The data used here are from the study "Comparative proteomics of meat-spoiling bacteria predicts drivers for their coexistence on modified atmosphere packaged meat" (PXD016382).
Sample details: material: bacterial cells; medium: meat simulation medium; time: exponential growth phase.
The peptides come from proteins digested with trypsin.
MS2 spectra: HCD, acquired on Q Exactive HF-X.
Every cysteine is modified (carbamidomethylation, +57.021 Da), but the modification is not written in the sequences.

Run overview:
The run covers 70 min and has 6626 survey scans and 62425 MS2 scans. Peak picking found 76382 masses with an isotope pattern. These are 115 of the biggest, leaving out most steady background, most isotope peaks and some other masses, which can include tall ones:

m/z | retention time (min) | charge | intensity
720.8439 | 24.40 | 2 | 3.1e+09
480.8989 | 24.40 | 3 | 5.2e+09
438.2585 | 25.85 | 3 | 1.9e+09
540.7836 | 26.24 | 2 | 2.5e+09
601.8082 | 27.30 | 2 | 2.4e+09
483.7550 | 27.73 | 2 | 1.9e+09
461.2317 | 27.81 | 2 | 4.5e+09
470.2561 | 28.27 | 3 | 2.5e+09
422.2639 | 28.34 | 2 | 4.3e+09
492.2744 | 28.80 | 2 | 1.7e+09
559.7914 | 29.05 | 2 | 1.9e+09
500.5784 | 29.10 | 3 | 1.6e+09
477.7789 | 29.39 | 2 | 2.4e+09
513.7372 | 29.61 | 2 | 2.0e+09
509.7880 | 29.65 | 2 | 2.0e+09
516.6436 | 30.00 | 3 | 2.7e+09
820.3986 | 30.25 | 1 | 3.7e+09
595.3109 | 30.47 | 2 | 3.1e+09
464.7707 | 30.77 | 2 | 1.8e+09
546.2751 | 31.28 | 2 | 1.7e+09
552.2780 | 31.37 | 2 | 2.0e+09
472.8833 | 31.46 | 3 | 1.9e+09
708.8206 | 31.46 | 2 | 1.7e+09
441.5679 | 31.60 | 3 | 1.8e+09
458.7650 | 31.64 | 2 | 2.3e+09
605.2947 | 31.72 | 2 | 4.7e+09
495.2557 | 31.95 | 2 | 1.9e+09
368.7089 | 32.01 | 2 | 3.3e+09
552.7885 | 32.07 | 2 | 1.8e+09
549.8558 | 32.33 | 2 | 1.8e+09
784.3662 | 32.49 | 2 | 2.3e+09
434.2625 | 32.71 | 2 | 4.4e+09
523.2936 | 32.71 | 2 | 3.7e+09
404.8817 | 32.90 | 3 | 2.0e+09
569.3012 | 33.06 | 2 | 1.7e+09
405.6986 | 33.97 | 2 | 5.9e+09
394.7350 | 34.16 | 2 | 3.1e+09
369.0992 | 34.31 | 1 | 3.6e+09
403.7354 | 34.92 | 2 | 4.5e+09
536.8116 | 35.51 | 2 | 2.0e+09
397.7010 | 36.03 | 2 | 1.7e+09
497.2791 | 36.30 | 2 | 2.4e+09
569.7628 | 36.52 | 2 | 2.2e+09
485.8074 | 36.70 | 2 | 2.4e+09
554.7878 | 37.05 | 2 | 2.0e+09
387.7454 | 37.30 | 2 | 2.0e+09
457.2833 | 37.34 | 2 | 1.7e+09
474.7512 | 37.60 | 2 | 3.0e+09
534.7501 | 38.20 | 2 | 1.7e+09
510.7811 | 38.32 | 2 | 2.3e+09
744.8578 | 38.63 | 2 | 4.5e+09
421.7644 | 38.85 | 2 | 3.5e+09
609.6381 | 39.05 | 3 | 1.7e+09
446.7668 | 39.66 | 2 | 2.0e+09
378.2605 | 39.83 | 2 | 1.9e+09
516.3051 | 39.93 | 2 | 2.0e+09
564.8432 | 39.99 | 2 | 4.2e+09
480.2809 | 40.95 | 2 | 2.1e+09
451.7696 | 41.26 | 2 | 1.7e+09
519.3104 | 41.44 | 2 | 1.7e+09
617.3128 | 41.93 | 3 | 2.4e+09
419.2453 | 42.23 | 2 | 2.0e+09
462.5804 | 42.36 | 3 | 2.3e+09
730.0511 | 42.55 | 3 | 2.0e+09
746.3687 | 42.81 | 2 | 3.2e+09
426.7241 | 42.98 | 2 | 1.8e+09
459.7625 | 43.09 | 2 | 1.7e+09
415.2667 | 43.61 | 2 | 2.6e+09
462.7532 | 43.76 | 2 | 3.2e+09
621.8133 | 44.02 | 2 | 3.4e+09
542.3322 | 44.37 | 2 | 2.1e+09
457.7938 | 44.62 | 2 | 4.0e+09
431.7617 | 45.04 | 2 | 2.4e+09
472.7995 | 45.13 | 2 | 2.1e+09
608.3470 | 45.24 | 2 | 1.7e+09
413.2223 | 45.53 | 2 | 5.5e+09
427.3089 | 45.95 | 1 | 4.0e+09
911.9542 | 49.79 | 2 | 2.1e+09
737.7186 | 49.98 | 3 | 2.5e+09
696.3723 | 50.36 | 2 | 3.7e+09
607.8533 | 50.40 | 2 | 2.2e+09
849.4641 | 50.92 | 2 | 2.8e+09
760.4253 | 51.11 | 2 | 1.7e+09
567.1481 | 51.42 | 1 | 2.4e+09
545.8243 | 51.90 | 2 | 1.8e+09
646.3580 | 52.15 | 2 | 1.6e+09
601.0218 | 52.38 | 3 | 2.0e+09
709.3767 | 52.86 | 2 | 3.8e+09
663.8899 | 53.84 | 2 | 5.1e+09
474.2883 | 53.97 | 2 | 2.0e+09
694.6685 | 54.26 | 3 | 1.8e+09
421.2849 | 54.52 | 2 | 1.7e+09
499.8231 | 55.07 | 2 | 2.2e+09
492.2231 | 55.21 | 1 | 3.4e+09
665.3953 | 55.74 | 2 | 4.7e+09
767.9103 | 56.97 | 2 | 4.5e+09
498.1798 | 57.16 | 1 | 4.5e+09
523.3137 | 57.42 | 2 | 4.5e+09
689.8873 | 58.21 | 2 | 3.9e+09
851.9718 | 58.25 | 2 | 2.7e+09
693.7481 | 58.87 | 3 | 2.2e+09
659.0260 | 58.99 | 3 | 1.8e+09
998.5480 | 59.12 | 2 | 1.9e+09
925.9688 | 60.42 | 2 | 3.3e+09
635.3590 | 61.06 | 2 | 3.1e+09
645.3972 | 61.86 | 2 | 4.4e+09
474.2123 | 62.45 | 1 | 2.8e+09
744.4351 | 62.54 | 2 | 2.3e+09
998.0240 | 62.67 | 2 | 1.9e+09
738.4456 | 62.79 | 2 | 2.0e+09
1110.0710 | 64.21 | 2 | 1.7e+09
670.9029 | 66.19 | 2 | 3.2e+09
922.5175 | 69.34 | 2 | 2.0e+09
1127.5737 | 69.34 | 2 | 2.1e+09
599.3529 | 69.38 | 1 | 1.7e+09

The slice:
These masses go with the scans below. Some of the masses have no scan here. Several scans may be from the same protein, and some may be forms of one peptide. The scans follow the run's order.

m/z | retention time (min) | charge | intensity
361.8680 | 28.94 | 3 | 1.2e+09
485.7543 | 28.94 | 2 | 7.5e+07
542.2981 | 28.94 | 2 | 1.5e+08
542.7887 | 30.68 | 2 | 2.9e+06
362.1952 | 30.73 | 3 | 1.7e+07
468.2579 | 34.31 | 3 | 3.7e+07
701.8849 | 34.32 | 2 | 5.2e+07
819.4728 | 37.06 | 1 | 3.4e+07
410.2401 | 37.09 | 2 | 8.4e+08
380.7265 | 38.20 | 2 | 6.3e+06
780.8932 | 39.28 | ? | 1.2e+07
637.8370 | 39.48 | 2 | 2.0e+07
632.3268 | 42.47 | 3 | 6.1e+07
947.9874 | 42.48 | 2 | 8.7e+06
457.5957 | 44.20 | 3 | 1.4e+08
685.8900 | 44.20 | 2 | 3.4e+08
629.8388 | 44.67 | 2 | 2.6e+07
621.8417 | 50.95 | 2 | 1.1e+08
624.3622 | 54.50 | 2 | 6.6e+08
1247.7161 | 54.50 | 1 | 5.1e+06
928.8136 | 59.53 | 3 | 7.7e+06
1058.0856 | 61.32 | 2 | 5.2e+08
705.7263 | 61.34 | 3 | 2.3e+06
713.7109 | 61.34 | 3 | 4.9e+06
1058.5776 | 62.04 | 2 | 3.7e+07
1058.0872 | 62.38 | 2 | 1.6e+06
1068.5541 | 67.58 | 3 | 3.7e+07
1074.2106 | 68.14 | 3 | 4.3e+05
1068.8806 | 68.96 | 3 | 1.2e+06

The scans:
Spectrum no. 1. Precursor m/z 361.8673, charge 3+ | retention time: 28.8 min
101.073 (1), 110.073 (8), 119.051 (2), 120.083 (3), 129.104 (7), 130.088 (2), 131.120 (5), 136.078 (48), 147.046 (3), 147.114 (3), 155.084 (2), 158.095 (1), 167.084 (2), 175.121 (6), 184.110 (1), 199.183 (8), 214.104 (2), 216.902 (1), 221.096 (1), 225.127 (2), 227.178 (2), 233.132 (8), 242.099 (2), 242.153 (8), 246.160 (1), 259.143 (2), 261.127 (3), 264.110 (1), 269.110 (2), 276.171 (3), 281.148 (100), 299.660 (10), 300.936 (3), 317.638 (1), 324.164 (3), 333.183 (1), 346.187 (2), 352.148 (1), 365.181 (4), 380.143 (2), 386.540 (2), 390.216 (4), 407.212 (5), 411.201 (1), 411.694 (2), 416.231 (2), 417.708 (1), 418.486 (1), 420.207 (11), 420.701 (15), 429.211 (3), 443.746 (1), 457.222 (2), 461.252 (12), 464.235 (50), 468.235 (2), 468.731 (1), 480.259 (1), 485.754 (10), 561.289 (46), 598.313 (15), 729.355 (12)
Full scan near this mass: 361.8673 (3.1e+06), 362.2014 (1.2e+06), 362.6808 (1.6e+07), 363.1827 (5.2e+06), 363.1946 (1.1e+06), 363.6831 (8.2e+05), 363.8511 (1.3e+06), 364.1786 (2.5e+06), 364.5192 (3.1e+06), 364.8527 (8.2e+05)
Candidates:
* ILQMHANTR 99%
Ions assigned:
175.121,y(1)
276.171,y(2)
390.216,y(3)
461.252,y(4)
598.313,y(5)
299.660,y(5)^2
729.355,y(6)
365.181,y(6)^2
429.211,y(7)^2
485.754,y(8)^2
227.178,b(2)
158.095,y(1)-17
259.143,y(2)-17
420.207,y(7)-18^2
420.701,y(7)-17^2
199.183,a(2)
101.073,Q immonium
110.073,H immonium

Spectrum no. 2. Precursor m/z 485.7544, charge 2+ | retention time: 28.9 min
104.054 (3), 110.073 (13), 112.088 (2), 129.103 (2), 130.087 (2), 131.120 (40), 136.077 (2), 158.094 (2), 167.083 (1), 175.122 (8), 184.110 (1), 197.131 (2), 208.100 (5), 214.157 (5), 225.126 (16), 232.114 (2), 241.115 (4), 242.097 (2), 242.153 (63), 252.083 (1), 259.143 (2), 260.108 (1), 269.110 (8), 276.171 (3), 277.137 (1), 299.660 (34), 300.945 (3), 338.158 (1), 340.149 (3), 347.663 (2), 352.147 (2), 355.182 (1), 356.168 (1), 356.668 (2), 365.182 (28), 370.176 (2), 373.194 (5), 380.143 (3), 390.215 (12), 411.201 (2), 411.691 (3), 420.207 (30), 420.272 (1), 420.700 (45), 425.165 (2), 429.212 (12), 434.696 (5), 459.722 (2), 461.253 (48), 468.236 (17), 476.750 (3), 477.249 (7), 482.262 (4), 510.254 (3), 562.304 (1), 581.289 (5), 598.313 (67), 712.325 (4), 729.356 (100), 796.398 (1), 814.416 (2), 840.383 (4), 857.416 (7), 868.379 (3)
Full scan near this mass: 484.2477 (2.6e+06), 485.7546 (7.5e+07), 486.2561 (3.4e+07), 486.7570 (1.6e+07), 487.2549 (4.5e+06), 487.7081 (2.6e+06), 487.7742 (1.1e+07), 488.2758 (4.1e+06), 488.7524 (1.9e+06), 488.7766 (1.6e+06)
Compared with scan 1, this peptide measures about 113.09 Da lighter. The two peak together, so the shorter may have broken off the longer in the ion source. Shared peaks include scan 1's y(2), y(3), y(4), y(5), y(5)^2, y(6), y(6)^2 and y(7)^2.
Candidates:
* LQMHANTR 99%
Ions assigned:
175.122,y(1)
276.171,y(2)
390.215,y(3)
461.253,y(4)
598.313,y(5)
299.660,y(5)^2
729.356,y(6)
365.182,y(6)^2
857.416,y(7)
429.212,y(7)^2
242.153,b(2)
373.194,b(3)
510.254,b(4)
581.289,b(5)
158.094,y(1)-17
259.143,y(2)-17
712.325,y(6)-17
356.668,y(6)-17^2
840.383,y(7)-17
420.207,y(7)-18^2
420.700,y(7)-17^2
225.126,b(2)-17
355.182,b(3)-18
356.168,b(3)-17
214.157,a(2)
482.262,a(4)
476.750,precursor-18^2
232.114,internal-QM-28
241.115,internal-MH-28
260.108,internal-QM
269.110,internal-MH
340.149,internal-MHA
104.054,M immonium
110.073,H immonium
112.088,R-17 immonium

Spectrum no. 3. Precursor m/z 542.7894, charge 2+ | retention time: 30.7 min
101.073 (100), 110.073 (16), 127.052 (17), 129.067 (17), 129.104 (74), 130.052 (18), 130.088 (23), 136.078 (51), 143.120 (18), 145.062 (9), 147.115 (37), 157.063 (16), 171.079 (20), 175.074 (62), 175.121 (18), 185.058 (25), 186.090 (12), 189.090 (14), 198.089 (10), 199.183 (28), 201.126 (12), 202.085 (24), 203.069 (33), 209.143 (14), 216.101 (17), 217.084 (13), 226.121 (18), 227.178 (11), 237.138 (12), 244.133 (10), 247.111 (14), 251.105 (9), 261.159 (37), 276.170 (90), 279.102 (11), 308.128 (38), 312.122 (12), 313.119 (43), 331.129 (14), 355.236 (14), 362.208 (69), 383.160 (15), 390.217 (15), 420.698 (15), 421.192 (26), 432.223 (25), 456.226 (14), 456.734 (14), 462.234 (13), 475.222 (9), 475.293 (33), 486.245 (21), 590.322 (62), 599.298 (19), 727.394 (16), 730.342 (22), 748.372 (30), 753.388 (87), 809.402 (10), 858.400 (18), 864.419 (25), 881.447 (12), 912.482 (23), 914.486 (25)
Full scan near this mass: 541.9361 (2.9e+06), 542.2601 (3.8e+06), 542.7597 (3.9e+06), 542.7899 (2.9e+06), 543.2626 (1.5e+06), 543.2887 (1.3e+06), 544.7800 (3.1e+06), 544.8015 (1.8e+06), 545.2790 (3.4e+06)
Compared with scan 1, the neutral mass is about 0.98 Da heavier. Recurring here: scan 1's b(2), y(1) and y(2). Moved by the same mass, divided by the ion's charge: scan 1's y(4) to 462.234, y(5) to 599.298, y(6) to 730.342, y(8)^2 to 486.245.
Candidates:
* ILQMHAN(deam)TR 95%
Ions assigned:
175.121,y(1)
276.170,y(2)
462.234,y(4)
599.298,y(5)
730.342,y(6)
858.400,y(7)
486.245,y(8)^2
227.178,b(2)
355.236,b(3)
809.402,b(7)
420.698,y(7)-18^2
421.192,y(7)-17^2
199.183,a(2)
101.073,Q immonium
110.073,H immonium

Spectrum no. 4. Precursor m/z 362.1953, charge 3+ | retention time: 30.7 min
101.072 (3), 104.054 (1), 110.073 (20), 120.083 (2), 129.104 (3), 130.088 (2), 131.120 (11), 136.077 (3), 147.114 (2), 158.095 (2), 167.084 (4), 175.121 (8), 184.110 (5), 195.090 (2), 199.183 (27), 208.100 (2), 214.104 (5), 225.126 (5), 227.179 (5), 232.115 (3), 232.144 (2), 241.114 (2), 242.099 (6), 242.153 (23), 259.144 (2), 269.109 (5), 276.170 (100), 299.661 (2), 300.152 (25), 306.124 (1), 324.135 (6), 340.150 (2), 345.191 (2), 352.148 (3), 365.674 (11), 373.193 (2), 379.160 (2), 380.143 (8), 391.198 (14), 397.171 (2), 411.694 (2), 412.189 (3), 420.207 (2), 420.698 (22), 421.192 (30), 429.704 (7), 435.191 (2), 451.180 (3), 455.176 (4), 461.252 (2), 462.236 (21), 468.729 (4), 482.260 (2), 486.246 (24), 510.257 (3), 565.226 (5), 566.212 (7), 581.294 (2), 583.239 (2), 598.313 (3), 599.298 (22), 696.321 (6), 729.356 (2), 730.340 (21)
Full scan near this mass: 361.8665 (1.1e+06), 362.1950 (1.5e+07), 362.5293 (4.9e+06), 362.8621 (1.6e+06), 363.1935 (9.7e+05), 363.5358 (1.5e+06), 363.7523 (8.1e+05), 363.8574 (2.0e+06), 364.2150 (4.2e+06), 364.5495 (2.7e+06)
Same neutral mass as scan 3, in a different charge state and at about the same time. Recurring here: scan 3's b(2), y(1), y(2), y(4), y(5), y(6) and y(8)^2.
Candidates:
* ILQMHAN(deam)TR 99%
Ions assigned:
175.121,y(1)
276.170,y(2)
391.198,y(3)
462.236,y(4)
599.298,y(5)
300.152,y(5)^2
730.340,y(6)
365.674,y(6)^2
429.704,y(7)^2
486.246,y(8)^2
227.179,b(2)
158.095,y(1)-17
259.144,y(2)-17
420.698,y(7)-18^2
421.192,y(7)-17^2
199.183,a(2)
241.114,internal-MH-28
242.153,internal-LQ
269.109,internal-MH
324.135,internal-HAN(deam)
340.150,internal-MHA
373.193,internal-LQM
397.171,internal-QMH
455.176,internal-MHAN(deam)
510.257,internal-LQMH
101.072,Q immonium
104.054,M immonium
110.073,H immonium

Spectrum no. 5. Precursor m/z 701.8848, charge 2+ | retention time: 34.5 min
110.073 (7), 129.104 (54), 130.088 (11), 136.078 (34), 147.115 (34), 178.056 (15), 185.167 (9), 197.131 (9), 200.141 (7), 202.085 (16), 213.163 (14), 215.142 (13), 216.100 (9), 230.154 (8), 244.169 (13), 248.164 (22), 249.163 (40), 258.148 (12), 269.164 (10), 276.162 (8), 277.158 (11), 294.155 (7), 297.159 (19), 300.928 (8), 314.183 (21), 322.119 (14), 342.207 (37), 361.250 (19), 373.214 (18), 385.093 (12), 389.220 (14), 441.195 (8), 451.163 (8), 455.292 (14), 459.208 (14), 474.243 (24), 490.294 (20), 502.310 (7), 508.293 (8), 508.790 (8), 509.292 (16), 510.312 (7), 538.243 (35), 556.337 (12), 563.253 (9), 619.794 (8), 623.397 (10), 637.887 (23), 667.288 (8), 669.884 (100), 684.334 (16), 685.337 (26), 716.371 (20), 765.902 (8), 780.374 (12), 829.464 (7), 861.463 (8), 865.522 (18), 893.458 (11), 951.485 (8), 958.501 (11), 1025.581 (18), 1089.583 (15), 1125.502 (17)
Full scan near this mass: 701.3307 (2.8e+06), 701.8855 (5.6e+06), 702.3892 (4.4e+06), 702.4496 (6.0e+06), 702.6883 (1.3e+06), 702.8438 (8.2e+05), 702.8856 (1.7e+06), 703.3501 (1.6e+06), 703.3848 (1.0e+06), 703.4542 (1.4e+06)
Candidates:
* KANPVILEPM(ox)M(ox)K 99%
Ions assigned:
147.115,y(1)
294.155,y(2)
441.195,y(3)
538.243,y(4)
667.288,y(5)
780.374,y(6)
893.458,y(7)
1089.583,y(9)
200.141,b(2)
314.183,b(3)
510.312,b(5)
623.397,b(6)
865.522,b(8)
129.104,y(1)-18
130.088,y(1)-17
230.154,y(2)-64
474.243,y(4)-64
716.371,y(6)-64
829.464,y(7)-64
1025.581,y(9)-64
297.159,b(3)-17
669.884,precursor-64^2

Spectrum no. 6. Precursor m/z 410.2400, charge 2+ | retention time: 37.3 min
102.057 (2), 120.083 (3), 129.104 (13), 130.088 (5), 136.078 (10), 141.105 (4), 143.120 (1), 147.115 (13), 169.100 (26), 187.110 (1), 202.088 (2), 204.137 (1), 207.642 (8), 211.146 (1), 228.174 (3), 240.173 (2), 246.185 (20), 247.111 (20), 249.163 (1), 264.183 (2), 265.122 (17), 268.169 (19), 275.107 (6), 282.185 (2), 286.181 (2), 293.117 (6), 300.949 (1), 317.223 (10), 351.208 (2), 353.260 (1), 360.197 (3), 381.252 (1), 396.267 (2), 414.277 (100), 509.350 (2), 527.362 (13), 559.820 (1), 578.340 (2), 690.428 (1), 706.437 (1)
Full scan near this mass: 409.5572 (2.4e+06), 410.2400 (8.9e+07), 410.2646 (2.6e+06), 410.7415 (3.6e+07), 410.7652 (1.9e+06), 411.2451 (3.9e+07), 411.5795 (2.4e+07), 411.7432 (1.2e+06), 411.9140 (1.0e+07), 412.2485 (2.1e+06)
Candidates:
* EYIPAVK 99%
Ions assigned:
147.115,y(1)
246.185,y(2)
317.223,y(3)
414.277,y(4)
207.642,y(4)^2
527.362,y(5)
264.183,y(5)^2
690.428,y(6)
293.117,b(2)
129.104,y(1)-18
130.088,y(1)-17
228.174,y(2)-18
396.267,y(4)-18
275.107,b(2)-18
102.057,a(1)
265.122,a(2)
141.105,internal-PA-28
169.100,internal-PA
211.146,internal-IP
268.169,internal-PAV
282.185,internal-IPA
381.252,internal-IPAV
136.078,Y immonium

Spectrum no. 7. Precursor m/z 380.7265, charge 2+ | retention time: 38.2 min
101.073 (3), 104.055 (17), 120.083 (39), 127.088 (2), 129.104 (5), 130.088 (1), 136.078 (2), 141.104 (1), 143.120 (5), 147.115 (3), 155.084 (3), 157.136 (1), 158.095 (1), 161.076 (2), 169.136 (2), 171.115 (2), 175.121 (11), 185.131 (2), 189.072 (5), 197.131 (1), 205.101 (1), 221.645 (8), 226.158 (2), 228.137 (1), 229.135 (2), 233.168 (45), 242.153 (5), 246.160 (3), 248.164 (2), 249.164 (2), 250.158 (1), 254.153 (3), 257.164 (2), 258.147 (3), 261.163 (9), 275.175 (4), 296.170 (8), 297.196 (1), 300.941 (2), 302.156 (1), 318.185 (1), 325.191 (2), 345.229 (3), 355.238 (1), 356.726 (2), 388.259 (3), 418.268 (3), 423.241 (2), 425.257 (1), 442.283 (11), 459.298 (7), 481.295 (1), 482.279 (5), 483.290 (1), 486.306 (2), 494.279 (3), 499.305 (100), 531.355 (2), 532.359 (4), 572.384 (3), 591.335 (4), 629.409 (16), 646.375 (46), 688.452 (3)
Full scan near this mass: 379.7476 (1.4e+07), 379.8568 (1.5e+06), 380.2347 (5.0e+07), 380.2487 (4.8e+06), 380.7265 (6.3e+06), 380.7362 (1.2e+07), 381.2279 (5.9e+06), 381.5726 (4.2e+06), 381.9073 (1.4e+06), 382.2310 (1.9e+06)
Candidates:
* MGIALQK 90%
Ions assigned:
147.115,y(1)
275.175,y(2)
388.259,y(3)
459.298,y(4)
572.384,y(5)
629.409,y(6)
189.072,b(2)
302.156,b(3)
129.104,y(1)-18
130.088,y(1)-17
257.164,y(2)-18
258.147,y(2)-17
161.076,a(2)
101.073,Q immonium
104.055,M immonium
Another precursor seems to contribute: IFGPVAR (2+), giving y(1) 175.121, y(2) 246.160, b(2) 261.163, b(3) 318.185, y(3) 345.229, y(4) 442.283, y(5) 499.305, y(6) 646.375

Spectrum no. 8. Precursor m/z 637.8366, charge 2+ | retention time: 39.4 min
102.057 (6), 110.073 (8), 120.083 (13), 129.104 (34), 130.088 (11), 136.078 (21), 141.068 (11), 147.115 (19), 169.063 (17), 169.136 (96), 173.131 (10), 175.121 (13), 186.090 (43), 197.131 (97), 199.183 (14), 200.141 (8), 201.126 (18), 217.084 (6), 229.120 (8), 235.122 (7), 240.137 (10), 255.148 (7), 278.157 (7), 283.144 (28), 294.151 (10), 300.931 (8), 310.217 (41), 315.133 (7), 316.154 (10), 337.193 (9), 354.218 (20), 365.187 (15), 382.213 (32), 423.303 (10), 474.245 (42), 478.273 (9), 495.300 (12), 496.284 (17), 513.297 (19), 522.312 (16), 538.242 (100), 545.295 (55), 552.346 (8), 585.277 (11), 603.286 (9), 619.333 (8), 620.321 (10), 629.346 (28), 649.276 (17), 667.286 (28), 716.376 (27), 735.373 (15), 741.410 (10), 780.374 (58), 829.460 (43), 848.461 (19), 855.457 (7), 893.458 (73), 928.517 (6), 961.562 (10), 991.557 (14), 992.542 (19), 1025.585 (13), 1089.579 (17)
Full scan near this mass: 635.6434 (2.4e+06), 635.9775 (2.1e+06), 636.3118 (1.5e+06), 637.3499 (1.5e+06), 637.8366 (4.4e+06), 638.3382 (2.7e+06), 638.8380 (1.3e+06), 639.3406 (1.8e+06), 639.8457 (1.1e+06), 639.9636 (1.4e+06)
Against scan 5, this peptide measures about 128.10 Da lighter. Shared peaks include that scan's y(1), y(2), y(4), y(5), y(6), y(7) and y(9). Moved by the same mass: scan 5's b(3) to 186.090 (b(2) here), b(5) to 382.213 (b(4) here), b(6) to 495.300 (b(5) here).
Candidates:
* ANPVILEPM(ox)M(ox)K 99%
Ions assigned:
147.115,y(1)
294.151,y(2)
538.242,y(4)
667.286,y(5)
780.374,y(6)
893.458,y(7)
1089.579,y(9)
545.295,y(9)^2
186.090,b(2)
283.144,b(3)
382.213,b(4)
495.300,b(5)
129.104,y(1)-18
130.088,y(1)-17
474.245,y(4)-64
603.286,y(5)-64
649.276,y(5)-18
716.376,y(6)-64
829.460,y(7)-64
1025.585,y(9)-64
513.297,y(9)-64^2
169.063,b(2)-17
365.187,b(4)-17
478.273,b(5)-17
255.148,a(3)
354.218,a(4)
310.217,internal-PVI
423.303,internal-PVIL
552.346,internal-PVILE
102.057,E immonium

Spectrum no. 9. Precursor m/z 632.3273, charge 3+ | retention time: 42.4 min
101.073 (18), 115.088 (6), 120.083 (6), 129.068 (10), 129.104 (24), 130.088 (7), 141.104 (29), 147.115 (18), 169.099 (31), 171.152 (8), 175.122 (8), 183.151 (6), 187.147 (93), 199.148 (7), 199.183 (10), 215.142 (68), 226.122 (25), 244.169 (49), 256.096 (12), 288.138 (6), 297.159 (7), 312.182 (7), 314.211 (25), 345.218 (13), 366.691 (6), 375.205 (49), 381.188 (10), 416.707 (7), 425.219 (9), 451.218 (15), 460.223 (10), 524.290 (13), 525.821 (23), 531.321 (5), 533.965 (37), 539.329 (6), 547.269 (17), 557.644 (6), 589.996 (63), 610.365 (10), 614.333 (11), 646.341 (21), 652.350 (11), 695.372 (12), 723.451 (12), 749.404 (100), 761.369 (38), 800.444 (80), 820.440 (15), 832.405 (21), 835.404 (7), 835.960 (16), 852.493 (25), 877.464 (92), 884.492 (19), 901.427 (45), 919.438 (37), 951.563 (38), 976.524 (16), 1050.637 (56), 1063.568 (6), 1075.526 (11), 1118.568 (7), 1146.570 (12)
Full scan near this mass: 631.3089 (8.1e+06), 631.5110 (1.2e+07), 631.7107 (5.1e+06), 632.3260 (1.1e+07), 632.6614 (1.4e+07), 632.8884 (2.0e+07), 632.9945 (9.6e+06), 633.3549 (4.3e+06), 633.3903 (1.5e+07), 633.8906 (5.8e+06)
Candidates:
* REFNVDASVGAPQVSYR 99%
Ions assigned:
175.122,y(1)
425.219,y(3)
524.290,y(4)
652.350,y(5)
749.404,y(6)
375.205,y(6)^2
820.440,y(7)
877.464,y(8)
1063.568,y(10)
547.269,b(4)
646.341,b(5)
761.369,b(6)
381.188,b(6)^2
832.405,b(7)
416.707,b(7)^2
919.438,b(8)
460.223,b(8)^2
1075.526,b(10)
1146.570,b(11)
366.691,y(6)-17^2
901.427,b(8)-18
451.218,b(8)-18^2
1118.568,a(11)
226.122,internal-GAP
297.159,internal-APQ
101.073,Q immonium
120.083,F immonium
Another precursor seems to contribute: TIVVEIATYKK (2+), giving y(1) 147.115, b(2) 215.142, b(3) 314.211, y(4) 539.329, y(5) 610.365, y(6) 723.451, y(7) 852.493, y(8) 951.563, y(9) 1050.637

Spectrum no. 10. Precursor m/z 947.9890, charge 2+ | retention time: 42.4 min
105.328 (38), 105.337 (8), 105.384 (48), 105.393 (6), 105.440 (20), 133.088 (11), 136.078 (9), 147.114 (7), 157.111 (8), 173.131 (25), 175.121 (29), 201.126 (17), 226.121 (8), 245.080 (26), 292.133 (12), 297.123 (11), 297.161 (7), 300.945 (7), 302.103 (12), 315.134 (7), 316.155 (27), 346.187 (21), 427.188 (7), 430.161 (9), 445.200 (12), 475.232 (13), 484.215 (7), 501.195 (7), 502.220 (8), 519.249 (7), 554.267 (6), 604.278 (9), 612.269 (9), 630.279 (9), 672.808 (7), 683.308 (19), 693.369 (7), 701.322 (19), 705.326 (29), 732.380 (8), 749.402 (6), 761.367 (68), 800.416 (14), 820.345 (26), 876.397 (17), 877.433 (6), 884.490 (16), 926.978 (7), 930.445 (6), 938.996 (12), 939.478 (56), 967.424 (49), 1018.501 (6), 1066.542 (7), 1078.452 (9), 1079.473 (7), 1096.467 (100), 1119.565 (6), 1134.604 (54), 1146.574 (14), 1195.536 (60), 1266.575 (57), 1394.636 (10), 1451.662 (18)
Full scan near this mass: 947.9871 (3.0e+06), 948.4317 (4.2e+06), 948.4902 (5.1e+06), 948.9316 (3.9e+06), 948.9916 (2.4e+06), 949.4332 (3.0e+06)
The same neutral mass as scan 9, in a different charge state and at about the same time. The peaks in common include scan 9's b(6), b(11), y(1) and y(6).
Candidates:
* REFNVDASVGAPQVSYR 90%
Ions assigned:
175.121,y(1)
749.402,y(6)
1134.604,y(11)
761.367,b(6)
1018.501,b(9)
1146.574,b(11)
157.111,y(1)-18
732.380,y(6)-17
939.478,precursor-17^2
226.121,internal-GAP
297.161,internal-APQ
136.078,Y immonium
Another precursor seems to contribute: SLDEGQAVEFDTEEGNR (2+), giving b(2) 201.126, b(3) 316.155, y(3) 346.187, b(4) 445.200, y(4) 475.232, b(5) 502.220, y(5) 604.278, b(6) 630.279, b(7) 701.322, y(6) 705.326, y(8) 967.424, y(9) 1096.467, y(10) 1195.536, y(11) 1266.575, y(12) 1394.636, y(13) 1451.662

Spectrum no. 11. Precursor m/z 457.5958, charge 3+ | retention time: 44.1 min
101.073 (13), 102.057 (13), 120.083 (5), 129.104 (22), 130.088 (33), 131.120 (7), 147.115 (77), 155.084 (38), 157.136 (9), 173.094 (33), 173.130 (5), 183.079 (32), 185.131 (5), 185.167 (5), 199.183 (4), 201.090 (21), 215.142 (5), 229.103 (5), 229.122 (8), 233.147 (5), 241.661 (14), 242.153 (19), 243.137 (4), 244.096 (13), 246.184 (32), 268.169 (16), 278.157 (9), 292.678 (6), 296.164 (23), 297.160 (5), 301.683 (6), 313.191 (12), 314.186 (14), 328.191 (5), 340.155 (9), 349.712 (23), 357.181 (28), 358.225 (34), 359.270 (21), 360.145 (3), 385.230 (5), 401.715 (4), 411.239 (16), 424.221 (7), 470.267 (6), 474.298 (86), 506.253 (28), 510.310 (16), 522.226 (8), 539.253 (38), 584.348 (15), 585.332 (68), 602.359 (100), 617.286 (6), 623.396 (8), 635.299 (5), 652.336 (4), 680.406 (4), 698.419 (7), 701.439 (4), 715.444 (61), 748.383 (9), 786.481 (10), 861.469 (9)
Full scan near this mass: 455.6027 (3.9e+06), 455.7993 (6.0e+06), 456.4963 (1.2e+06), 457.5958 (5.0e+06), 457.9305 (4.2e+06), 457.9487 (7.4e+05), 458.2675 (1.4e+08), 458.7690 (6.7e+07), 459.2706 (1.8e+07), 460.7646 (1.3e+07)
Compared with scan 5, this peptide measures about 31.99 Da lighter. The peaks in common include scan 5's b(3), b(5), b(6) and y(1). Shifted by that mass: that scan's y(4) to 506.253, y(5) to 635.299, y(6) to 748.383, y(7) to 861.469.
Candidates:
* KANPVILEPMMK 99%
Ions assigned:
147.115,y(1)
278.157,y(2)
506.253,y(4)
635.299,y(5)
748.383,y(6)
861.469,y(7)
314.186,b(3)
411.239,b(4)
510.310,b(5)
623.396,b(6)
129.104,y(1)-18
130.088,y(1)-17
617.286,y(5)-18
297.160,b(3)-17
360.145,internal-PMM
102.057,E immonium
Another precursor seems to contribute: EALQDLVK (2+), giving b(2) 201.090, y(2) 246.184, y(3) 359.270, y(4) 474.298, y(5) 602.359, y(6) 715.444, y(7) 786.481

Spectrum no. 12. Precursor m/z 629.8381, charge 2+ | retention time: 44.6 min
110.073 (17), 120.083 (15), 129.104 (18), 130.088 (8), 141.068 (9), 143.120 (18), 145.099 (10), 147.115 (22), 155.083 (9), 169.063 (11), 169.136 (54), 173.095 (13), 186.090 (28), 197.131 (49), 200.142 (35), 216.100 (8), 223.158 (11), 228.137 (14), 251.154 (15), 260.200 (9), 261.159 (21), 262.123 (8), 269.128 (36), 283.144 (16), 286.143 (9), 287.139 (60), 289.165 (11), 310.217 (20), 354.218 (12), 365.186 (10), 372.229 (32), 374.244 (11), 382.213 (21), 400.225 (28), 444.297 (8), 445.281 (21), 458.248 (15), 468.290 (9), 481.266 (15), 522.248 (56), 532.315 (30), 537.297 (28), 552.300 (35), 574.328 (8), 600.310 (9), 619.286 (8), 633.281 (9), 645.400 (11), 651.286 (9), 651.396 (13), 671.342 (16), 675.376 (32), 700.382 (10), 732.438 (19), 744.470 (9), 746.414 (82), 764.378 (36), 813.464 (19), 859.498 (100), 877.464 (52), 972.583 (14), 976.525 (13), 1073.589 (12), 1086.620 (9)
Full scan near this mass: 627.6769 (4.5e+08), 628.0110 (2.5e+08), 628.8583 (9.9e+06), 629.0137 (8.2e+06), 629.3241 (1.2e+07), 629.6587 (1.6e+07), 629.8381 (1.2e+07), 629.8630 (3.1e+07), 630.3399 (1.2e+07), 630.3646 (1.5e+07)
Against scan 8, the neutral mass is about 16.00 Da lighter. Shared peaks include scan 8's b(2), b(3), b(4) and y(1). Shifted by that mass: that scan's y(4) to 522.248, y(5) to 651.286, y(6) to 764.378, y(7) to 877.464, y(9) to 1073.589.
Candidates:
* ANPVILEPMM(ox)K 50%
* ANPVILEPM(ox)MK 50%
Too few site-determining ions to place the modification firmly.
Ions assigned (top candidate):
147.115,y(1)
522.248,y(4)
651.286,y(5)
764.378,y(6)
877.464,y(7)
976.525,y(8)
1073.589,y(9)
537.297,y(9)^2
186.090,b(2)
283.144,b(3)
382.213,b(4)
129.104,y(1)-18
130.088,y(1)-17
458.248,y(4)-64
633.281,y(5)-18
700.382,y(6)-64
813.464,y(7)-64
169.063,b(2)-17
365.186,b(4)-17
354.218,a(4)
310.217,internal-PVI

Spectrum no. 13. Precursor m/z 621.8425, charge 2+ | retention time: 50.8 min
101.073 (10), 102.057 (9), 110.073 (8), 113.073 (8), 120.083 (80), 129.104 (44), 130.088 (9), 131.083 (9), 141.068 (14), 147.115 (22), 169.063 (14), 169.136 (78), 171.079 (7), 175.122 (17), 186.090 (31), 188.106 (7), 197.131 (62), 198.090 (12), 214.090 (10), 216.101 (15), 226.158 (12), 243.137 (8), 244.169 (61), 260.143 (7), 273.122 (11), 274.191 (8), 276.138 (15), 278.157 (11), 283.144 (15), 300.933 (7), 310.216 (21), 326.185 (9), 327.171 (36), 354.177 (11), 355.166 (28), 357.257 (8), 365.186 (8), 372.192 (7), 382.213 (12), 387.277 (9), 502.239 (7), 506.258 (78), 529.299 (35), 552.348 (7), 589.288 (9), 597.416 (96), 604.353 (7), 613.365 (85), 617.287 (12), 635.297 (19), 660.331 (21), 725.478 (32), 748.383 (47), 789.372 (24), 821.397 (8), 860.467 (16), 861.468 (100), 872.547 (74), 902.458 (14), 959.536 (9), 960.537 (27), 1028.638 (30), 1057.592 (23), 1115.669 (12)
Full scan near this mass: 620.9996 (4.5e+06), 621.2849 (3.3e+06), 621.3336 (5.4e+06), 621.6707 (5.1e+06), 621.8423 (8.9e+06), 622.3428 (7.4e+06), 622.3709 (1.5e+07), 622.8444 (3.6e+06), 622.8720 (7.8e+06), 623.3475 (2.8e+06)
Compared with scan 8, this peptide measures about 31.99 Da lighter. Recurring here: that scan's b(2), b(3), b(4) and y(1). Moved by the same mass: scan 8's y(4) to 506.258, y(5) to 635.297, y(6) to 748.383, y(7) to 861.468, y(9) to 1057.592.
Candidates:
* ANPVILEPMMK 99%
Ions assigned:
147.115,y(1)
278.157,y(2)
506.258,y(4)
635.297,y(5)
748.383,y(6)
861.468,y(7)
960.537,y(8)
1057.592,y(9)
529.299,y(9)^2
186.090,b(2)
283.144,b(3)
382.213,b(4)
129.104,y(1)-18
130.088,y(1)-17
617.287,y(5)-18
169.063,b(2)-17
365.186,b(4)-17
310.216,internal-PVI
552.348,internal-PVILE
102.057,E immonium
Another precursor seems to contribute: QSGVFQPIIVR (2+), giving y(1) 175.122, b(2) 216.101, b(3) 273.122, y(2) 274.191, b(4) 372.192, y(3) 387.277, y(5) 597.416, y(6) 725.478, y(7) 872.547, y(9) 1028.638, y(10) 1115.669

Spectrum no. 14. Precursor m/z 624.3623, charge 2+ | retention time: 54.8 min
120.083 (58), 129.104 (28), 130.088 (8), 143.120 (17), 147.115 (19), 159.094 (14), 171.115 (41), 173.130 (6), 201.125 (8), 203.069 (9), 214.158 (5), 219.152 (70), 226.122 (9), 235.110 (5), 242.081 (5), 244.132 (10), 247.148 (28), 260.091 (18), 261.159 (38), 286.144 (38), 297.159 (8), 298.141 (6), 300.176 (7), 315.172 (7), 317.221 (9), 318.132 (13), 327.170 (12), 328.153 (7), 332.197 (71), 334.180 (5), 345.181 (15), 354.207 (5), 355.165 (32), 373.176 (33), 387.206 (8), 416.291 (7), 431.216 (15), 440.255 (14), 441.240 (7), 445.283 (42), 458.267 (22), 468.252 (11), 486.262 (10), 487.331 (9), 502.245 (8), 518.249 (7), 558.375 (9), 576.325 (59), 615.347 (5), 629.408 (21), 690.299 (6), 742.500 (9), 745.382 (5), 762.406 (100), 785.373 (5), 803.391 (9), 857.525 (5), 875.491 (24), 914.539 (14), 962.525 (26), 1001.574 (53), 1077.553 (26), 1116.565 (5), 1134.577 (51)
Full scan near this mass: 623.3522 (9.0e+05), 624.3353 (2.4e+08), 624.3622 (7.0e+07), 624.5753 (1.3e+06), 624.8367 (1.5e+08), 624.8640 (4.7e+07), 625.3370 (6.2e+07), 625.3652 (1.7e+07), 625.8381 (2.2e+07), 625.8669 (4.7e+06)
Candidates:
* VFSGDIAAAVGLK 99%
Ions assigned:
147.115,y(1)
317.221,y(3)
416.291,y(4)
487.331,y(5)
558.375,y(6)
629.408,y(7)
742.500,y(8)
857.525,y(9)
914.539,y(10)
1001.574,y(11)
247.148,b(2)
334.180,b(3)
129.104,y(1)-18
130.088,y(1)-17
219.152,a(2)
242.081,internal-SGD-18
260.091,internal-SGD
286.144,internal-GDI
373.176,internal-SGDI
120.083,F immonium

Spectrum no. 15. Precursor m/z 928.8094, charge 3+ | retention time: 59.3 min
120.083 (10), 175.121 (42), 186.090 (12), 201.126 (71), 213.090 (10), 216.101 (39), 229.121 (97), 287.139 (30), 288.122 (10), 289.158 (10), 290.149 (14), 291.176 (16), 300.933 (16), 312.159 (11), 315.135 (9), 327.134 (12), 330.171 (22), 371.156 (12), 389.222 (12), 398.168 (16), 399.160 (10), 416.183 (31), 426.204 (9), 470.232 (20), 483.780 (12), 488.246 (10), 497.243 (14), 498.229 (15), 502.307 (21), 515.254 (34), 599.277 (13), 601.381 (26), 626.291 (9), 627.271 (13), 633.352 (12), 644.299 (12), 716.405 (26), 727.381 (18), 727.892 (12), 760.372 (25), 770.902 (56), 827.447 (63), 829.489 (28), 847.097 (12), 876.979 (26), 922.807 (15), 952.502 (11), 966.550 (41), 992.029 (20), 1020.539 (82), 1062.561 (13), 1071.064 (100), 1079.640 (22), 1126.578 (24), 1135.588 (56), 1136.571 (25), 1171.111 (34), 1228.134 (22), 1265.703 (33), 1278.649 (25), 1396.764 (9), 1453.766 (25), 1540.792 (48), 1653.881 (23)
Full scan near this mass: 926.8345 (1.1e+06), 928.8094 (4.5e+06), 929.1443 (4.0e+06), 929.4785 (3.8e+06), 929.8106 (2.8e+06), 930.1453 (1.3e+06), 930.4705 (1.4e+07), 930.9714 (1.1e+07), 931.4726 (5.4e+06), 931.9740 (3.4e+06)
Candidates:
* VETNAETGETVISGMGELHLDVLVDR 99%
Ions assigned:
175.121,y(1)
290.149,y(2)
389.222,y(3)
502.307,y(4)
601.381,y(5)
716.405,y(6)
829.489,y(7)
966.550,y(8)
483.780,y(8)^2
1079.640,y(9)
1265.703,y(11)
633.352,y(11)^2
1453.766,y(13)
727.381,y(13)^2
1540.792,y(14)
770.902,y(14)^2
1653.881,y(15)
827.447,y(15)^2
876.979,y(16)^2
992.029,y(18)^2
1020.539,y(19)^2
1071.064,y(20)^2
1135.588,y(21)^2
1171.111,y(22)^2
1228.134,y(23)^2
1278.649,y(24)^2
229.121,b(2)
330.171,b(3)
515.254,b(5)
644.299,b(6)
1062.561,y(20)-17^2
1126.578,y(21)-18^2
312.159,b(3)-18
426.204,b(4)-18
497.243,b(5)-18
498.229,b(5)-17
626.291,b(6)-18
627.271,b(6)-17
201.126,a(2)
922.807,precursor-18^3
186.090,internal-NA
216.101,internal-TN
287.139,internal-TNA
288.122,internal-ETG
315.135,internal-NAE
416.183,internal-ETNA

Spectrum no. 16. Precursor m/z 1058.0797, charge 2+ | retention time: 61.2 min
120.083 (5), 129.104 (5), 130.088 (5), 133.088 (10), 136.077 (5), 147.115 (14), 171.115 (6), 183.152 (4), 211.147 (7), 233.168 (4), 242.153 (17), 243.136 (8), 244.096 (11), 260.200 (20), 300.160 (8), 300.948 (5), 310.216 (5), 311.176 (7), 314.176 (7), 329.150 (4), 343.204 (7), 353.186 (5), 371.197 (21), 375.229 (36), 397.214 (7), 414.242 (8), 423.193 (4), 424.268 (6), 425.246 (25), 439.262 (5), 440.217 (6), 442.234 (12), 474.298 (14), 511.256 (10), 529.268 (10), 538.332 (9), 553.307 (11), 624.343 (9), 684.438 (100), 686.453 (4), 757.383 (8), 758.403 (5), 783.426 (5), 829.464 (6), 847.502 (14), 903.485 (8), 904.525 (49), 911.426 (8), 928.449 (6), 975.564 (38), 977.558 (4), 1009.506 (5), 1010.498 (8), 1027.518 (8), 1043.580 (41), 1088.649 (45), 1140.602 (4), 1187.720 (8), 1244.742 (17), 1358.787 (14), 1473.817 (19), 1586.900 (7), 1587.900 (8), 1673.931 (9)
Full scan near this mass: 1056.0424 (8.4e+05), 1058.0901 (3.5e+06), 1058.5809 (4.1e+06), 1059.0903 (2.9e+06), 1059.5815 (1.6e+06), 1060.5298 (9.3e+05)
Candidates:
* AGLEASLDNGVLAGYPLVDIK 90%
Ions assigned:
147.115,y(1)
260.200,y(2)
375.229,y(3)
474.298,y(4)
684.438,y(6)
847.502,y(7)
904.525,y(8)
975.564,y(9)
1088.649,y(10)
1187.720,y(11)
1244.742,y(12)
1358.787,y(13)
1473.817,y(14)
1586.900,y(15)
1673.931,y(16)
242.153,b(3)
371.197,b(4)
442.234,b(5)
529.268,b(6)
757.383,b(8)
928.449,b(10)
1027.518,b(11)
1140.602,b(12)
129.104,y(1)-18
130.088,y(1)-17
353.186,b(4)-18
511.256,b(6)-18
624.343,b(7)-18
911.426,b(10)-17
1009.506,b(11)-18
1010.498,b(11)-17
343.204,a(4)
414.242,a(5)
171.115,internal-GL
183.152,internal-PL-28
211.147,internal-PL
243.136,internal-LE
300.160,internal-GLE
310.216,internal-PLV
314.176,internal-LEA
425.246,internal-PLVD
538.332,internal-PLVDI
136.077,Y immonium
1587.900,y(15) 13C

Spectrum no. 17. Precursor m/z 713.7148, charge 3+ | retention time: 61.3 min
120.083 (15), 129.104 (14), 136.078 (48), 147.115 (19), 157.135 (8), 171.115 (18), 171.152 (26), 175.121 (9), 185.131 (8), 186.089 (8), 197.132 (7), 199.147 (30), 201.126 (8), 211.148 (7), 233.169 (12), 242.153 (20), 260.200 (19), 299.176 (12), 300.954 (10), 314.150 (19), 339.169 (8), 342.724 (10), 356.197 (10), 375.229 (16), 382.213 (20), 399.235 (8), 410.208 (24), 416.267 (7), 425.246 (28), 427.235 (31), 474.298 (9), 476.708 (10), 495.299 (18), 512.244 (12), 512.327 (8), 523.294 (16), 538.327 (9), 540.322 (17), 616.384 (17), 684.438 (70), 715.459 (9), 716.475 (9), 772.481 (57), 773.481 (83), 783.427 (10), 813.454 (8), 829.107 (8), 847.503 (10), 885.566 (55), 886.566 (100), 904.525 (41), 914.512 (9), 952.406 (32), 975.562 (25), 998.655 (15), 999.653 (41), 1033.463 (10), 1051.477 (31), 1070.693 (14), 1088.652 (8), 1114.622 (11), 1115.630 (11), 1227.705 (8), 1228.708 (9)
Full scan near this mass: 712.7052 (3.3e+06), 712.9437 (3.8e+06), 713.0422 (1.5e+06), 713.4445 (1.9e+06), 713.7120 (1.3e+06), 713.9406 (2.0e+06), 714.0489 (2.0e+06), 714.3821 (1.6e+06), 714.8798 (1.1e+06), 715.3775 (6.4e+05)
Compared with scan 16, the neutral mass is about 23.98 Da heavier. Recurring here: scan 16's y(2), y(3), y(4), y(6), y(7), y(8), y(9) and y(10). Shifted by that mass: that scan's b(10) to 952.406, b(11) to 1051.477.
Candidates:
* AGLEASLDNGVLAGYPLVDIK plus an aluminium ion in place of three protons (+23.958 Da), site not determined 90%
Ions assigned:
147.115,y(1)
260.200,y(2)
375.229,y(3)
474.298,y(4)
684.438,y(6)
342.724,y(6)^2
847.503,y(7)
904.525,y(8)
975.562,y(9)
1088.652,y(10)
242.153,b(3)
952.406,b(10)
1051.477,b(11)
129.104,y(1)-18
1227.705,y(12)-17
1033.463,b(11)-18
425.246,internal-PLVD
538.327,internal-PLVDI
136.078,Y immonium
1228.708,y(12)-17 13C

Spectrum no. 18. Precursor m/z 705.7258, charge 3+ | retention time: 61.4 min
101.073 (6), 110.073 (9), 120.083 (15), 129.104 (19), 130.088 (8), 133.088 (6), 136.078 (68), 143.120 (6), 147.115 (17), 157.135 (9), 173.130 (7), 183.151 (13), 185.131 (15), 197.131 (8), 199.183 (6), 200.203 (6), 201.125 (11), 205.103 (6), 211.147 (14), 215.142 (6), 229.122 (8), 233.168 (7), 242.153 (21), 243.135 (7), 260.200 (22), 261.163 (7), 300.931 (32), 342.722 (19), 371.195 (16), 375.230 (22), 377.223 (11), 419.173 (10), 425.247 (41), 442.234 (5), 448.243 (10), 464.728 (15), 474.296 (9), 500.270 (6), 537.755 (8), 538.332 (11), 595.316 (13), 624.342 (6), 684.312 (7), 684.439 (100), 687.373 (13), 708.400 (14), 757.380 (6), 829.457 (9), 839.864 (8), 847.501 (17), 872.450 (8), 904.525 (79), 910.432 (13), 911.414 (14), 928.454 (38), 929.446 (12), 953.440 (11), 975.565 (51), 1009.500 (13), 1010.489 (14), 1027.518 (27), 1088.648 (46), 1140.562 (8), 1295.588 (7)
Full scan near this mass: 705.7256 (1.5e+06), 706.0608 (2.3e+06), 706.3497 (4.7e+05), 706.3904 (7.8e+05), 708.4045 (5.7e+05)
Same neutral mass as scan 16, in a different charge state and at about the same time. Recurring here: that scan's y(2), y(3), y(4), y(6), y(7), y(8), y(9) and y(10).
Candidates:
* AGLEASLDNGVLAGYPLVDIK 99%
Ions assigned:
147.115,y(1)
260.200,y(2)
375.230,y(3)
474.296,y(4)
684.439,y(6)
342.722,y(6)^2
847.501,y(7)
904.525,y(8)
975.565,y(9)
1088.648,y(10)
242.153,b(3)
371.195,b(4)
442.234,b(5)
757.380,b(8)
928.454,b(10)
1027.518,b(11)
129.104,y(1)-18
130.088,y(1)-17
624.342,b(7)-18
910.432,b(10)-18
911.414,b(10)-17
1009.500,b(11)-18
1010.489,b(11)-17
101.073,a(2)
157.135,internal-LA-28
173.130,internal-SL-28
183.151,internal-PL-28
185.131,internal-LA
201.125,internal-SL
211.147,internal-PL
215.142,internal-LE-28
229.122,internal-LD
243.135,internal-LE
425.247,internal-PLVD
538.332,internal-PLVDI
136.078,Y immonium

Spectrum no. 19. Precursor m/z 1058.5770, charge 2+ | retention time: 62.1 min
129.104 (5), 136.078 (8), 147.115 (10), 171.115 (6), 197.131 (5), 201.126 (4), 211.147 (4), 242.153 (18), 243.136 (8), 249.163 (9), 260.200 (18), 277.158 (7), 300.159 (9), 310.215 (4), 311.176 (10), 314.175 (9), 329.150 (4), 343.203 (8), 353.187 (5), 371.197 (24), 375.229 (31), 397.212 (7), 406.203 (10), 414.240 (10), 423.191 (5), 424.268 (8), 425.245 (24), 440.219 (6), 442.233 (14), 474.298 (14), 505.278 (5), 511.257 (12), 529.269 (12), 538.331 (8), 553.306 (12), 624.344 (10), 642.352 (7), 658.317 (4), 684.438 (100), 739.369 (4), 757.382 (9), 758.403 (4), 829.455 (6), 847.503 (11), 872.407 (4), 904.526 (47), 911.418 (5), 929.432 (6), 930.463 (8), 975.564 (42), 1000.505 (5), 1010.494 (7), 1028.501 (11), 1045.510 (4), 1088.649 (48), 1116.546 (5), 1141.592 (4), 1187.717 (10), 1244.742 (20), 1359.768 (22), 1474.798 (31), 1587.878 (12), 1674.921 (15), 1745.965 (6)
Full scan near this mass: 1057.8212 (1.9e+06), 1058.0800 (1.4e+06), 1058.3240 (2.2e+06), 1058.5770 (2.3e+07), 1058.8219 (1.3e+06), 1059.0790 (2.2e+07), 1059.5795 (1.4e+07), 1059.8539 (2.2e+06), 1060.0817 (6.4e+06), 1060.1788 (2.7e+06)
Compared with scan 18, the neutral mass is about 0.98 Da heavier. Shared peaks include scan 18's y(2), y(3), y(4), y(6), y(7), y(8), y(9) and y(10). Moved by the same mass: scan 18's b(10) to 929.432, b(11) to 1028.501.
Candidates:
* AGLEASLDN(deam)GVLAGYPLVDIK 99%
Ions assigned:
147.115,y(1)
260.200,y(2)
375.229,y(3)
474.298,y(4)
684.438,y(6)
847.503,y(7)
904.526,y(8)
975.564,y(9)
1088.649,y(10)
1187.717,y(11)
1244.742,y(12)
1359.768,y(13)
1474.798,y(14)
1587.878,y(15)
1674.921,y(16)
1745.965,y(17)
242.153,b(3)
371.197,b(4)
442.233,b(5)
529.269,b(6)
642.352,b(7)
757.382,b(8)
872.407,b(9)
929.432,b(10)
1028.501,b(11)
1141.592,b(12)
129.104,y(1)-18
829.455,y(16)-17^2
353.187,b(4)-18
511.257,b(6)-18
624.344,b(7)-18
739.369,b(8)-18
911.418,b(10)-18
1010.494,b(11)-18
343.203,a(4)
414.240,a(5)
1000.505,a(11)
171.115,internal-GL
201.126,internal-SL
211.147,internal-PL
243.136,internal-LE
300.159,internal-GLE
310.215,internal-PLV
314.175,internal-LEA
425.245,internal-PLVD
538.331,internal-PLVDI
136.078,Y immonium

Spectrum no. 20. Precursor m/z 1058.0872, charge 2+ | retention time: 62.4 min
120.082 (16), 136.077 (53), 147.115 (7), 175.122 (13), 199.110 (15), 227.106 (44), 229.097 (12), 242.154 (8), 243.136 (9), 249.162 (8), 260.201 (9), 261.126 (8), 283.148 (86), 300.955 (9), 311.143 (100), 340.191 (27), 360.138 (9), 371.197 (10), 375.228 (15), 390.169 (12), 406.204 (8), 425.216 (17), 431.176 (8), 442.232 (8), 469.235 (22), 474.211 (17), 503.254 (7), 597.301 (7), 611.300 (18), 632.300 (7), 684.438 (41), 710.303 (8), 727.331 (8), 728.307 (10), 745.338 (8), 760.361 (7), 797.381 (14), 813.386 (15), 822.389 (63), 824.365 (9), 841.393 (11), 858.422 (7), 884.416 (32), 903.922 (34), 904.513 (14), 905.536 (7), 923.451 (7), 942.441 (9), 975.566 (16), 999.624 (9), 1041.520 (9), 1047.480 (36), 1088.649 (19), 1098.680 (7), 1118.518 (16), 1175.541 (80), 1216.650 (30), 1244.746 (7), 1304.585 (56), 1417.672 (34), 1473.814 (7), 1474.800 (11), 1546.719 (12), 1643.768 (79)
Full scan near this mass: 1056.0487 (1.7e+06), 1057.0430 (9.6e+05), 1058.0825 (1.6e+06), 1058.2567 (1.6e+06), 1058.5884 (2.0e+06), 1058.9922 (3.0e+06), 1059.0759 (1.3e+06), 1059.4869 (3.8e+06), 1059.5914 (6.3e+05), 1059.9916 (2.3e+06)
The same neutral mass as scan 18, at another charge. Shared peaks include scan 18's b(5), y(1), y(2), y(3), y(6), y(8), y(9) and y(10).
Candidates:
* AGLEASLDNGVLAGYPLVDIK 99%
Ions assigned:
147.115,y(1)
260.201,y(2)
375.228,y(3)
684.438,y(6)
904.513,y(8)
975.566,y(9)
1088.649,y(10)
1244.746,y(12)
1473.814,y(14)
242.154,b(3)
371.197,b(4)
442.232,b(5)
136.077,Y immonium
Another precursor seems to contribute: YFYPELEGAYSWWSYR (2+), giving y(1) 175.122, b(2) 311.143, y(3) 425.216, b(3) 474.211, y(4) 611.300, y(5) 797.381, y(6) 884.416, b(7) 942.441, y(7) 1047.480, y(8) 1118.518, y(9) 1175.541, y(10) 1304.585, y(11) 1417.672, y(12) 1546.719, y(13) 1643.768

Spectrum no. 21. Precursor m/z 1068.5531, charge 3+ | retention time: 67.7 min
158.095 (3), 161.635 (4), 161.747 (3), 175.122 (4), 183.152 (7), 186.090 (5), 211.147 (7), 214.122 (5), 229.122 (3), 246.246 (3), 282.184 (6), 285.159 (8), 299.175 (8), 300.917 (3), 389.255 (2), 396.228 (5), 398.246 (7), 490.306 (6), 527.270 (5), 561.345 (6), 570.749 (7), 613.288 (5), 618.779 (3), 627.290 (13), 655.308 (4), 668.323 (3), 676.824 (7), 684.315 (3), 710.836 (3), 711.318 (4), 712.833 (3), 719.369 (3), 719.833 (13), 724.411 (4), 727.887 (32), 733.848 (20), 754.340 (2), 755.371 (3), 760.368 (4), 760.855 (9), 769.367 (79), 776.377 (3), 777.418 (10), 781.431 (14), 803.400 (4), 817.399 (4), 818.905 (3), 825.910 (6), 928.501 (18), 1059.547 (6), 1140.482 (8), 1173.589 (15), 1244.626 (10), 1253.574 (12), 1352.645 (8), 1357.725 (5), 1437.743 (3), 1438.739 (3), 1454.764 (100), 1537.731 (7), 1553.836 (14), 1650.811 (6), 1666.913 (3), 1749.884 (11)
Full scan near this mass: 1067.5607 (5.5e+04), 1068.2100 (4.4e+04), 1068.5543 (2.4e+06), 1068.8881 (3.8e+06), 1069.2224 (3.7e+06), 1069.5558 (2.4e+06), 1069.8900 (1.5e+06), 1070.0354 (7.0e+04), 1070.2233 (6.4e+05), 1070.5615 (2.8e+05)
Candidates:
* VEGMEAHGNSQIVNAIVPLANMFGYATTLR 99%
Ions assigned:
175.122,y(1)
389.255,y(3)
490.306,y(4)
561.345,y(5)
724.411,y(6)
781.431,y(7)
928.501,y(8)
1059.547,y(9)
1173.589,y(10)
1244.626,y(11)
1454.764,y(13)
727.887,y(13)^2
1553.836,y(14)
777.418,y(14)^2
1666.913,y(15)
229.122,b(2)
1140.482,b(11)
570.749,b(11)^2
1253.574,b(12)
627.290,b(12)^2
1352.645,b(13)
676.824,b(13)^2
733.848,b(14)^2
1537.731,b(15)
769.367,b(15)^2
1650.811,b(16)
825.910,b(16)^2
1749.884,b(17)
158.095,y(1)-17
1437.743,y(13)-17
719.369,y(13)-17^2
618.779,b(12)-17^2
760.368,b(15)-18^2
760.855,b(15)-17^2
817.399,b(16)-17^2
183.152,internal-PL-28
186.090,internal-NA
211.147,internal-PL
214.122,internal-VN
282.184,internal-PLA
285.159,internal-VNA
299.175,internal-NAI
396.228,internal-PLAN
398.246,internal-IVNA
527.270,internal-PLANM
1438.739,y(13)-17 13C

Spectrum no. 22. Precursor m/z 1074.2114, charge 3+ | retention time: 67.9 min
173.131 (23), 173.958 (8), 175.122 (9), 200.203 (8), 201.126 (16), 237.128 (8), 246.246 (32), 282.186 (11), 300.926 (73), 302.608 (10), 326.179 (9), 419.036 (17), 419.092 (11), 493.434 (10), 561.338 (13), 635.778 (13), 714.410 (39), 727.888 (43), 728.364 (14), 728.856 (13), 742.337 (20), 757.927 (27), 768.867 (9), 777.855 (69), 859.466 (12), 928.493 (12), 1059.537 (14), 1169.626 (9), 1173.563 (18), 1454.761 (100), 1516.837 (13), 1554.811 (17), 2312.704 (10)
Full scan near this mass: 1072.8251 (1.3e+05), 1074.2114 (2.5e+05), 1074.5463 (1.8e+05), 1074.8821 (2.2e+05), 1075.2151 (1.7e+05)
Relative to scan 21, this peptide measures about 16.97 Da heavier. Shared peaks include scan 21's y(1), y(5), y(8), y(9), y(10), y(13) and y(13)^2. Shifted by that mass, divided by the ion's charge: scan 21's b(12)^2 to 635.778, b(14)^2 to 742.337, b(15)^2 to 777.855.
Candidates:
* VEGM(ox)EAHGN(deam)SQIVNAIVPLANMFGYATTLR 65%
* VEGM(ox)EAHGNSQ(deam)IVNAIVPLANMFGYATTLR 10%
Too few site-determining ions to place the modification firmly.
Ions assigned (top candidate):
175.122,y(1)
561.338,y(5)
928.493,y(8)
1059.537,y(9)
1173.563,y(10)
1454.761,y(13)
727.888,y(13)^2
635.778,b(12)^2
742.337,b(14)^2
777.855,b(15)^2
201.126,a(2)
282.186,internal-PLA

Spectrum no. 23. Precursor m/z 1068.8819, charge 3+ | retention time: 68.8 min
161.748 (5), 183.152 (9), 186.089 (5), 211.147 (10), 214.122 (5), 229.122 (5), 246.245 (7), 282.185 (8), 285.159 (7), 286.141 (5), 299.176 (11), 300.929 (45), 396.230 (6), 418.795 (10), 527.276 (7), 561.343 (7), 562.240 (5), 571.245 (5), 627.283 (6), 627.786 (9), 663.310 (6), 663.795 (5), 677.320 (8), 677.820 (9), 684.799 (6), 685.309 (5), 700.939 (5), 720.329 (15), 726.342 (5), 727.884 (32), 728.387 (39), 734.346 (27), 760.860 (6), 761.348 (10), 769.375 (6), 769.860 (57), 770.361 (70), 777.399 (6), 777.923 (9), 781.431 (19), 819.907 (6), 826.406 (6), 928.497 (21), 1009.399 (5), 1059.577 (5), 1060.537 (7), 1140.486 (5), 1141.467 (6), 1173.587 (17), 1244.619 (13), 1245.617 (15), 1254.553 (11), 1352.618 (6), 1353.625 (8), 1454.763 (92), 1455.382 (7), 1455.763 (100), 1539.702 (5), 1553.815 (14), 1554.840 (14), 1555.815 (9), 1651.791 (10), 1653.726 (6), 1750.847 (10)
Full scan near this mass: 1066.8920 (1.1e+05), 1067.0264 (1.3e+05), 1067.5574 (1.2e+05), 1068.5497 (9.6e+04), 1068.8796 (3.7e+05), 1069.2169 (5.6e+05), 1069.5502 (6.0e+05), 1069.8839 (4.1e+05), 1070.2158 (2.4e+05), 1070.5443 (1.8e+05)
Relative to scan 21, this peptide measures about 0.99 Da heavier. Recurring here: that scan's y(5), y(7), y(8), y(10), y(11), y(13), y(13)^2 and y(14). Shifted by that mass, divided by the ion's charge: that scan's b(11) to 1141.467, b(11)^2 to 571.245, b(12) to 1254.553, b(12)^2 to 627.786, b(13) to 1353.625.
Candidates:
* VEGMEAHGN(deam)SQIVNAIVPLANMFGYATTLR 70%
* VEGMEAHGNSQ(deam)IVNAIVPLANMFGYATTLR 10%
Too few site-determining ions to place the modification firmly.
Ions assigned (top candidate):
561.343,y(5)
781.431,y(7)
928.497,y(8)
1173.587,y(10)
1244.619,y(11)
1454.763,y(13)
727.884,y(13)^2
1553.815,y(14)
229.122,b(2)
286.141,b(3)
1141.467,b(11)
571.245,b(11)^2
1254.553,b(12)
627.786,b(12)^2
1353.625,b(13)
677.320,b(13)^2
734.346,b(14)^2
769.860,b(15)^2
1651.791,b(16)
826.406,b(16)^2
1750.847,b(17)
562.240,b(11)-18^2
760.860,b(15)-18^2
761.348,b(15)-17^2
282.185,internal-PLA
285.159,internal-VNA
299.176,internal-NAI
396.230,internal-PLAN
677.820,b(13)^2 13C
728.387,y(13)^2 13C
770.361,b(15)^2 13C
1245.617,y(11) 13C
1455.763,y(13) 13C

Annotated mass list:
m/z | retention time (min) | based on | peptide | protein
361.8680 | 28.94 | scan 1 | ILQMHANTR | fusA
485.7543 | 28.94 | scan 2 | LQMHANTR | fusA
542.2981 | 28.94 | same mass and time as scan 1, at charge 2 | ILQMHANTR | fusA
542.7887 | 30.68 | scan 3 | ILQMHAN(deam)TR | fusA
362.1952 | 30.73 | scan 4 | ILQMHAN(deam)TR | fusA
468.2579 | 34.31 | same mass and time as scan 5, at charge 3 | KANPVILEPM(ox)M(ox)K | fusA
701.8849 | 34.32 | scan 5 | KANPVILEPM(ox)M(ox)K | fusA
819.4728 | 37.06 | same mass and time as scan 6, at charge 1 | EYIPAVK | fusA
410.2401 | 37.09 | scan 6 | EYIPAVK | fusA
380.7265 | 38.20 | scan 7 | MGIALQK | fusA
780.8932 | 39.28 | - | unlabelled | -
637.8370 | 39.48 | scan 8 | ANPVILEPM(ox)M(ox)K | fusA
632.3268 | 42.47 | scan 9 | REFNVDASVGAPQVSYR | fusA
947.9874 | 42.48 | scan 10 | REFNVDASVGAPQVSYR | fusA
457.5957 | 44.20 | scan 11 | KANPVILEPMMK | fusA
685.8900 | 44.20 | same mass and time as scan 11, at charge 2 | KANPVILEPMMK | fusA
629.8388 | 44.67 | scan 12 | ANPVILEPMM(ox)K (site uncertain) | fusA
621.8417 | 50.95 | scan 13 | ANPVILEPMMK | fusA
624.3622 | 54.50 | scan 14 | VFSGDIAAAVGLK | fusA
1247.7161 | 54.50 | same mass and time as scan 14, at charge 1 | VFSGDIAAAVGLK | fusA
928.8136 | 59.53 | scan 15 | VETNAETGETVISGMGELHLDVLVDR | fusA
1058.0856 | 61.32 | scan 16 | AGLEASLDNGVLAGYPLVDIK | fusA
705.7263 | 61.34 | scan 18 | AGLEASLDNGVLAGYPLVDIK | fusA
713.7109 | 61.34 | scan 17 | AGLEASLDNGVLAGYPLVDIK with an aluminium ion in place of three protons (+23.958 Da) (unlocalised) | fusA
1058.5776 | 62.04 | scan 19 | AGLEASLDN(deam)GVLAGYPLVDIK | fusA
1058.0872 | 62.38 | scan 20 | AGLEASLDNGVLAGYPLVDIK | fusA
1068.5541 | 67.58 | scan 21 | VEGMEAHGNSQIVNAIVPLANMFGYATTLR | fusA
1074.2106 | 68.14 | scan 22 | VEGM(ox)EAHGN(deam)SQIVNAIVPLANMFGYATTLR (uncertain) | fusA, if the peptide is right
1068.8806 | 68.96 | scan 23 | VEGMEAHGN(deam)SQIVNAIVPLANMFGYATTLR (uncertain) | fusA, if the peptide is right

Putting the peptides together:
- Scans 1, 2, 3, 4, 5, 6, 7, 8, 9, 10, 11, 12, 13, 14, 15, 16, 17, 18, 19, 20 and 21: 11 peptides of Elongation factor G (fusA, A0AAW9K0S9). These scans cover residues 355-363, 369-381, 423-429, 439-464, 467-483, 536-563, 595-606 and 630-659 of its 694 residues. Scans 22 and 23 may belong here too.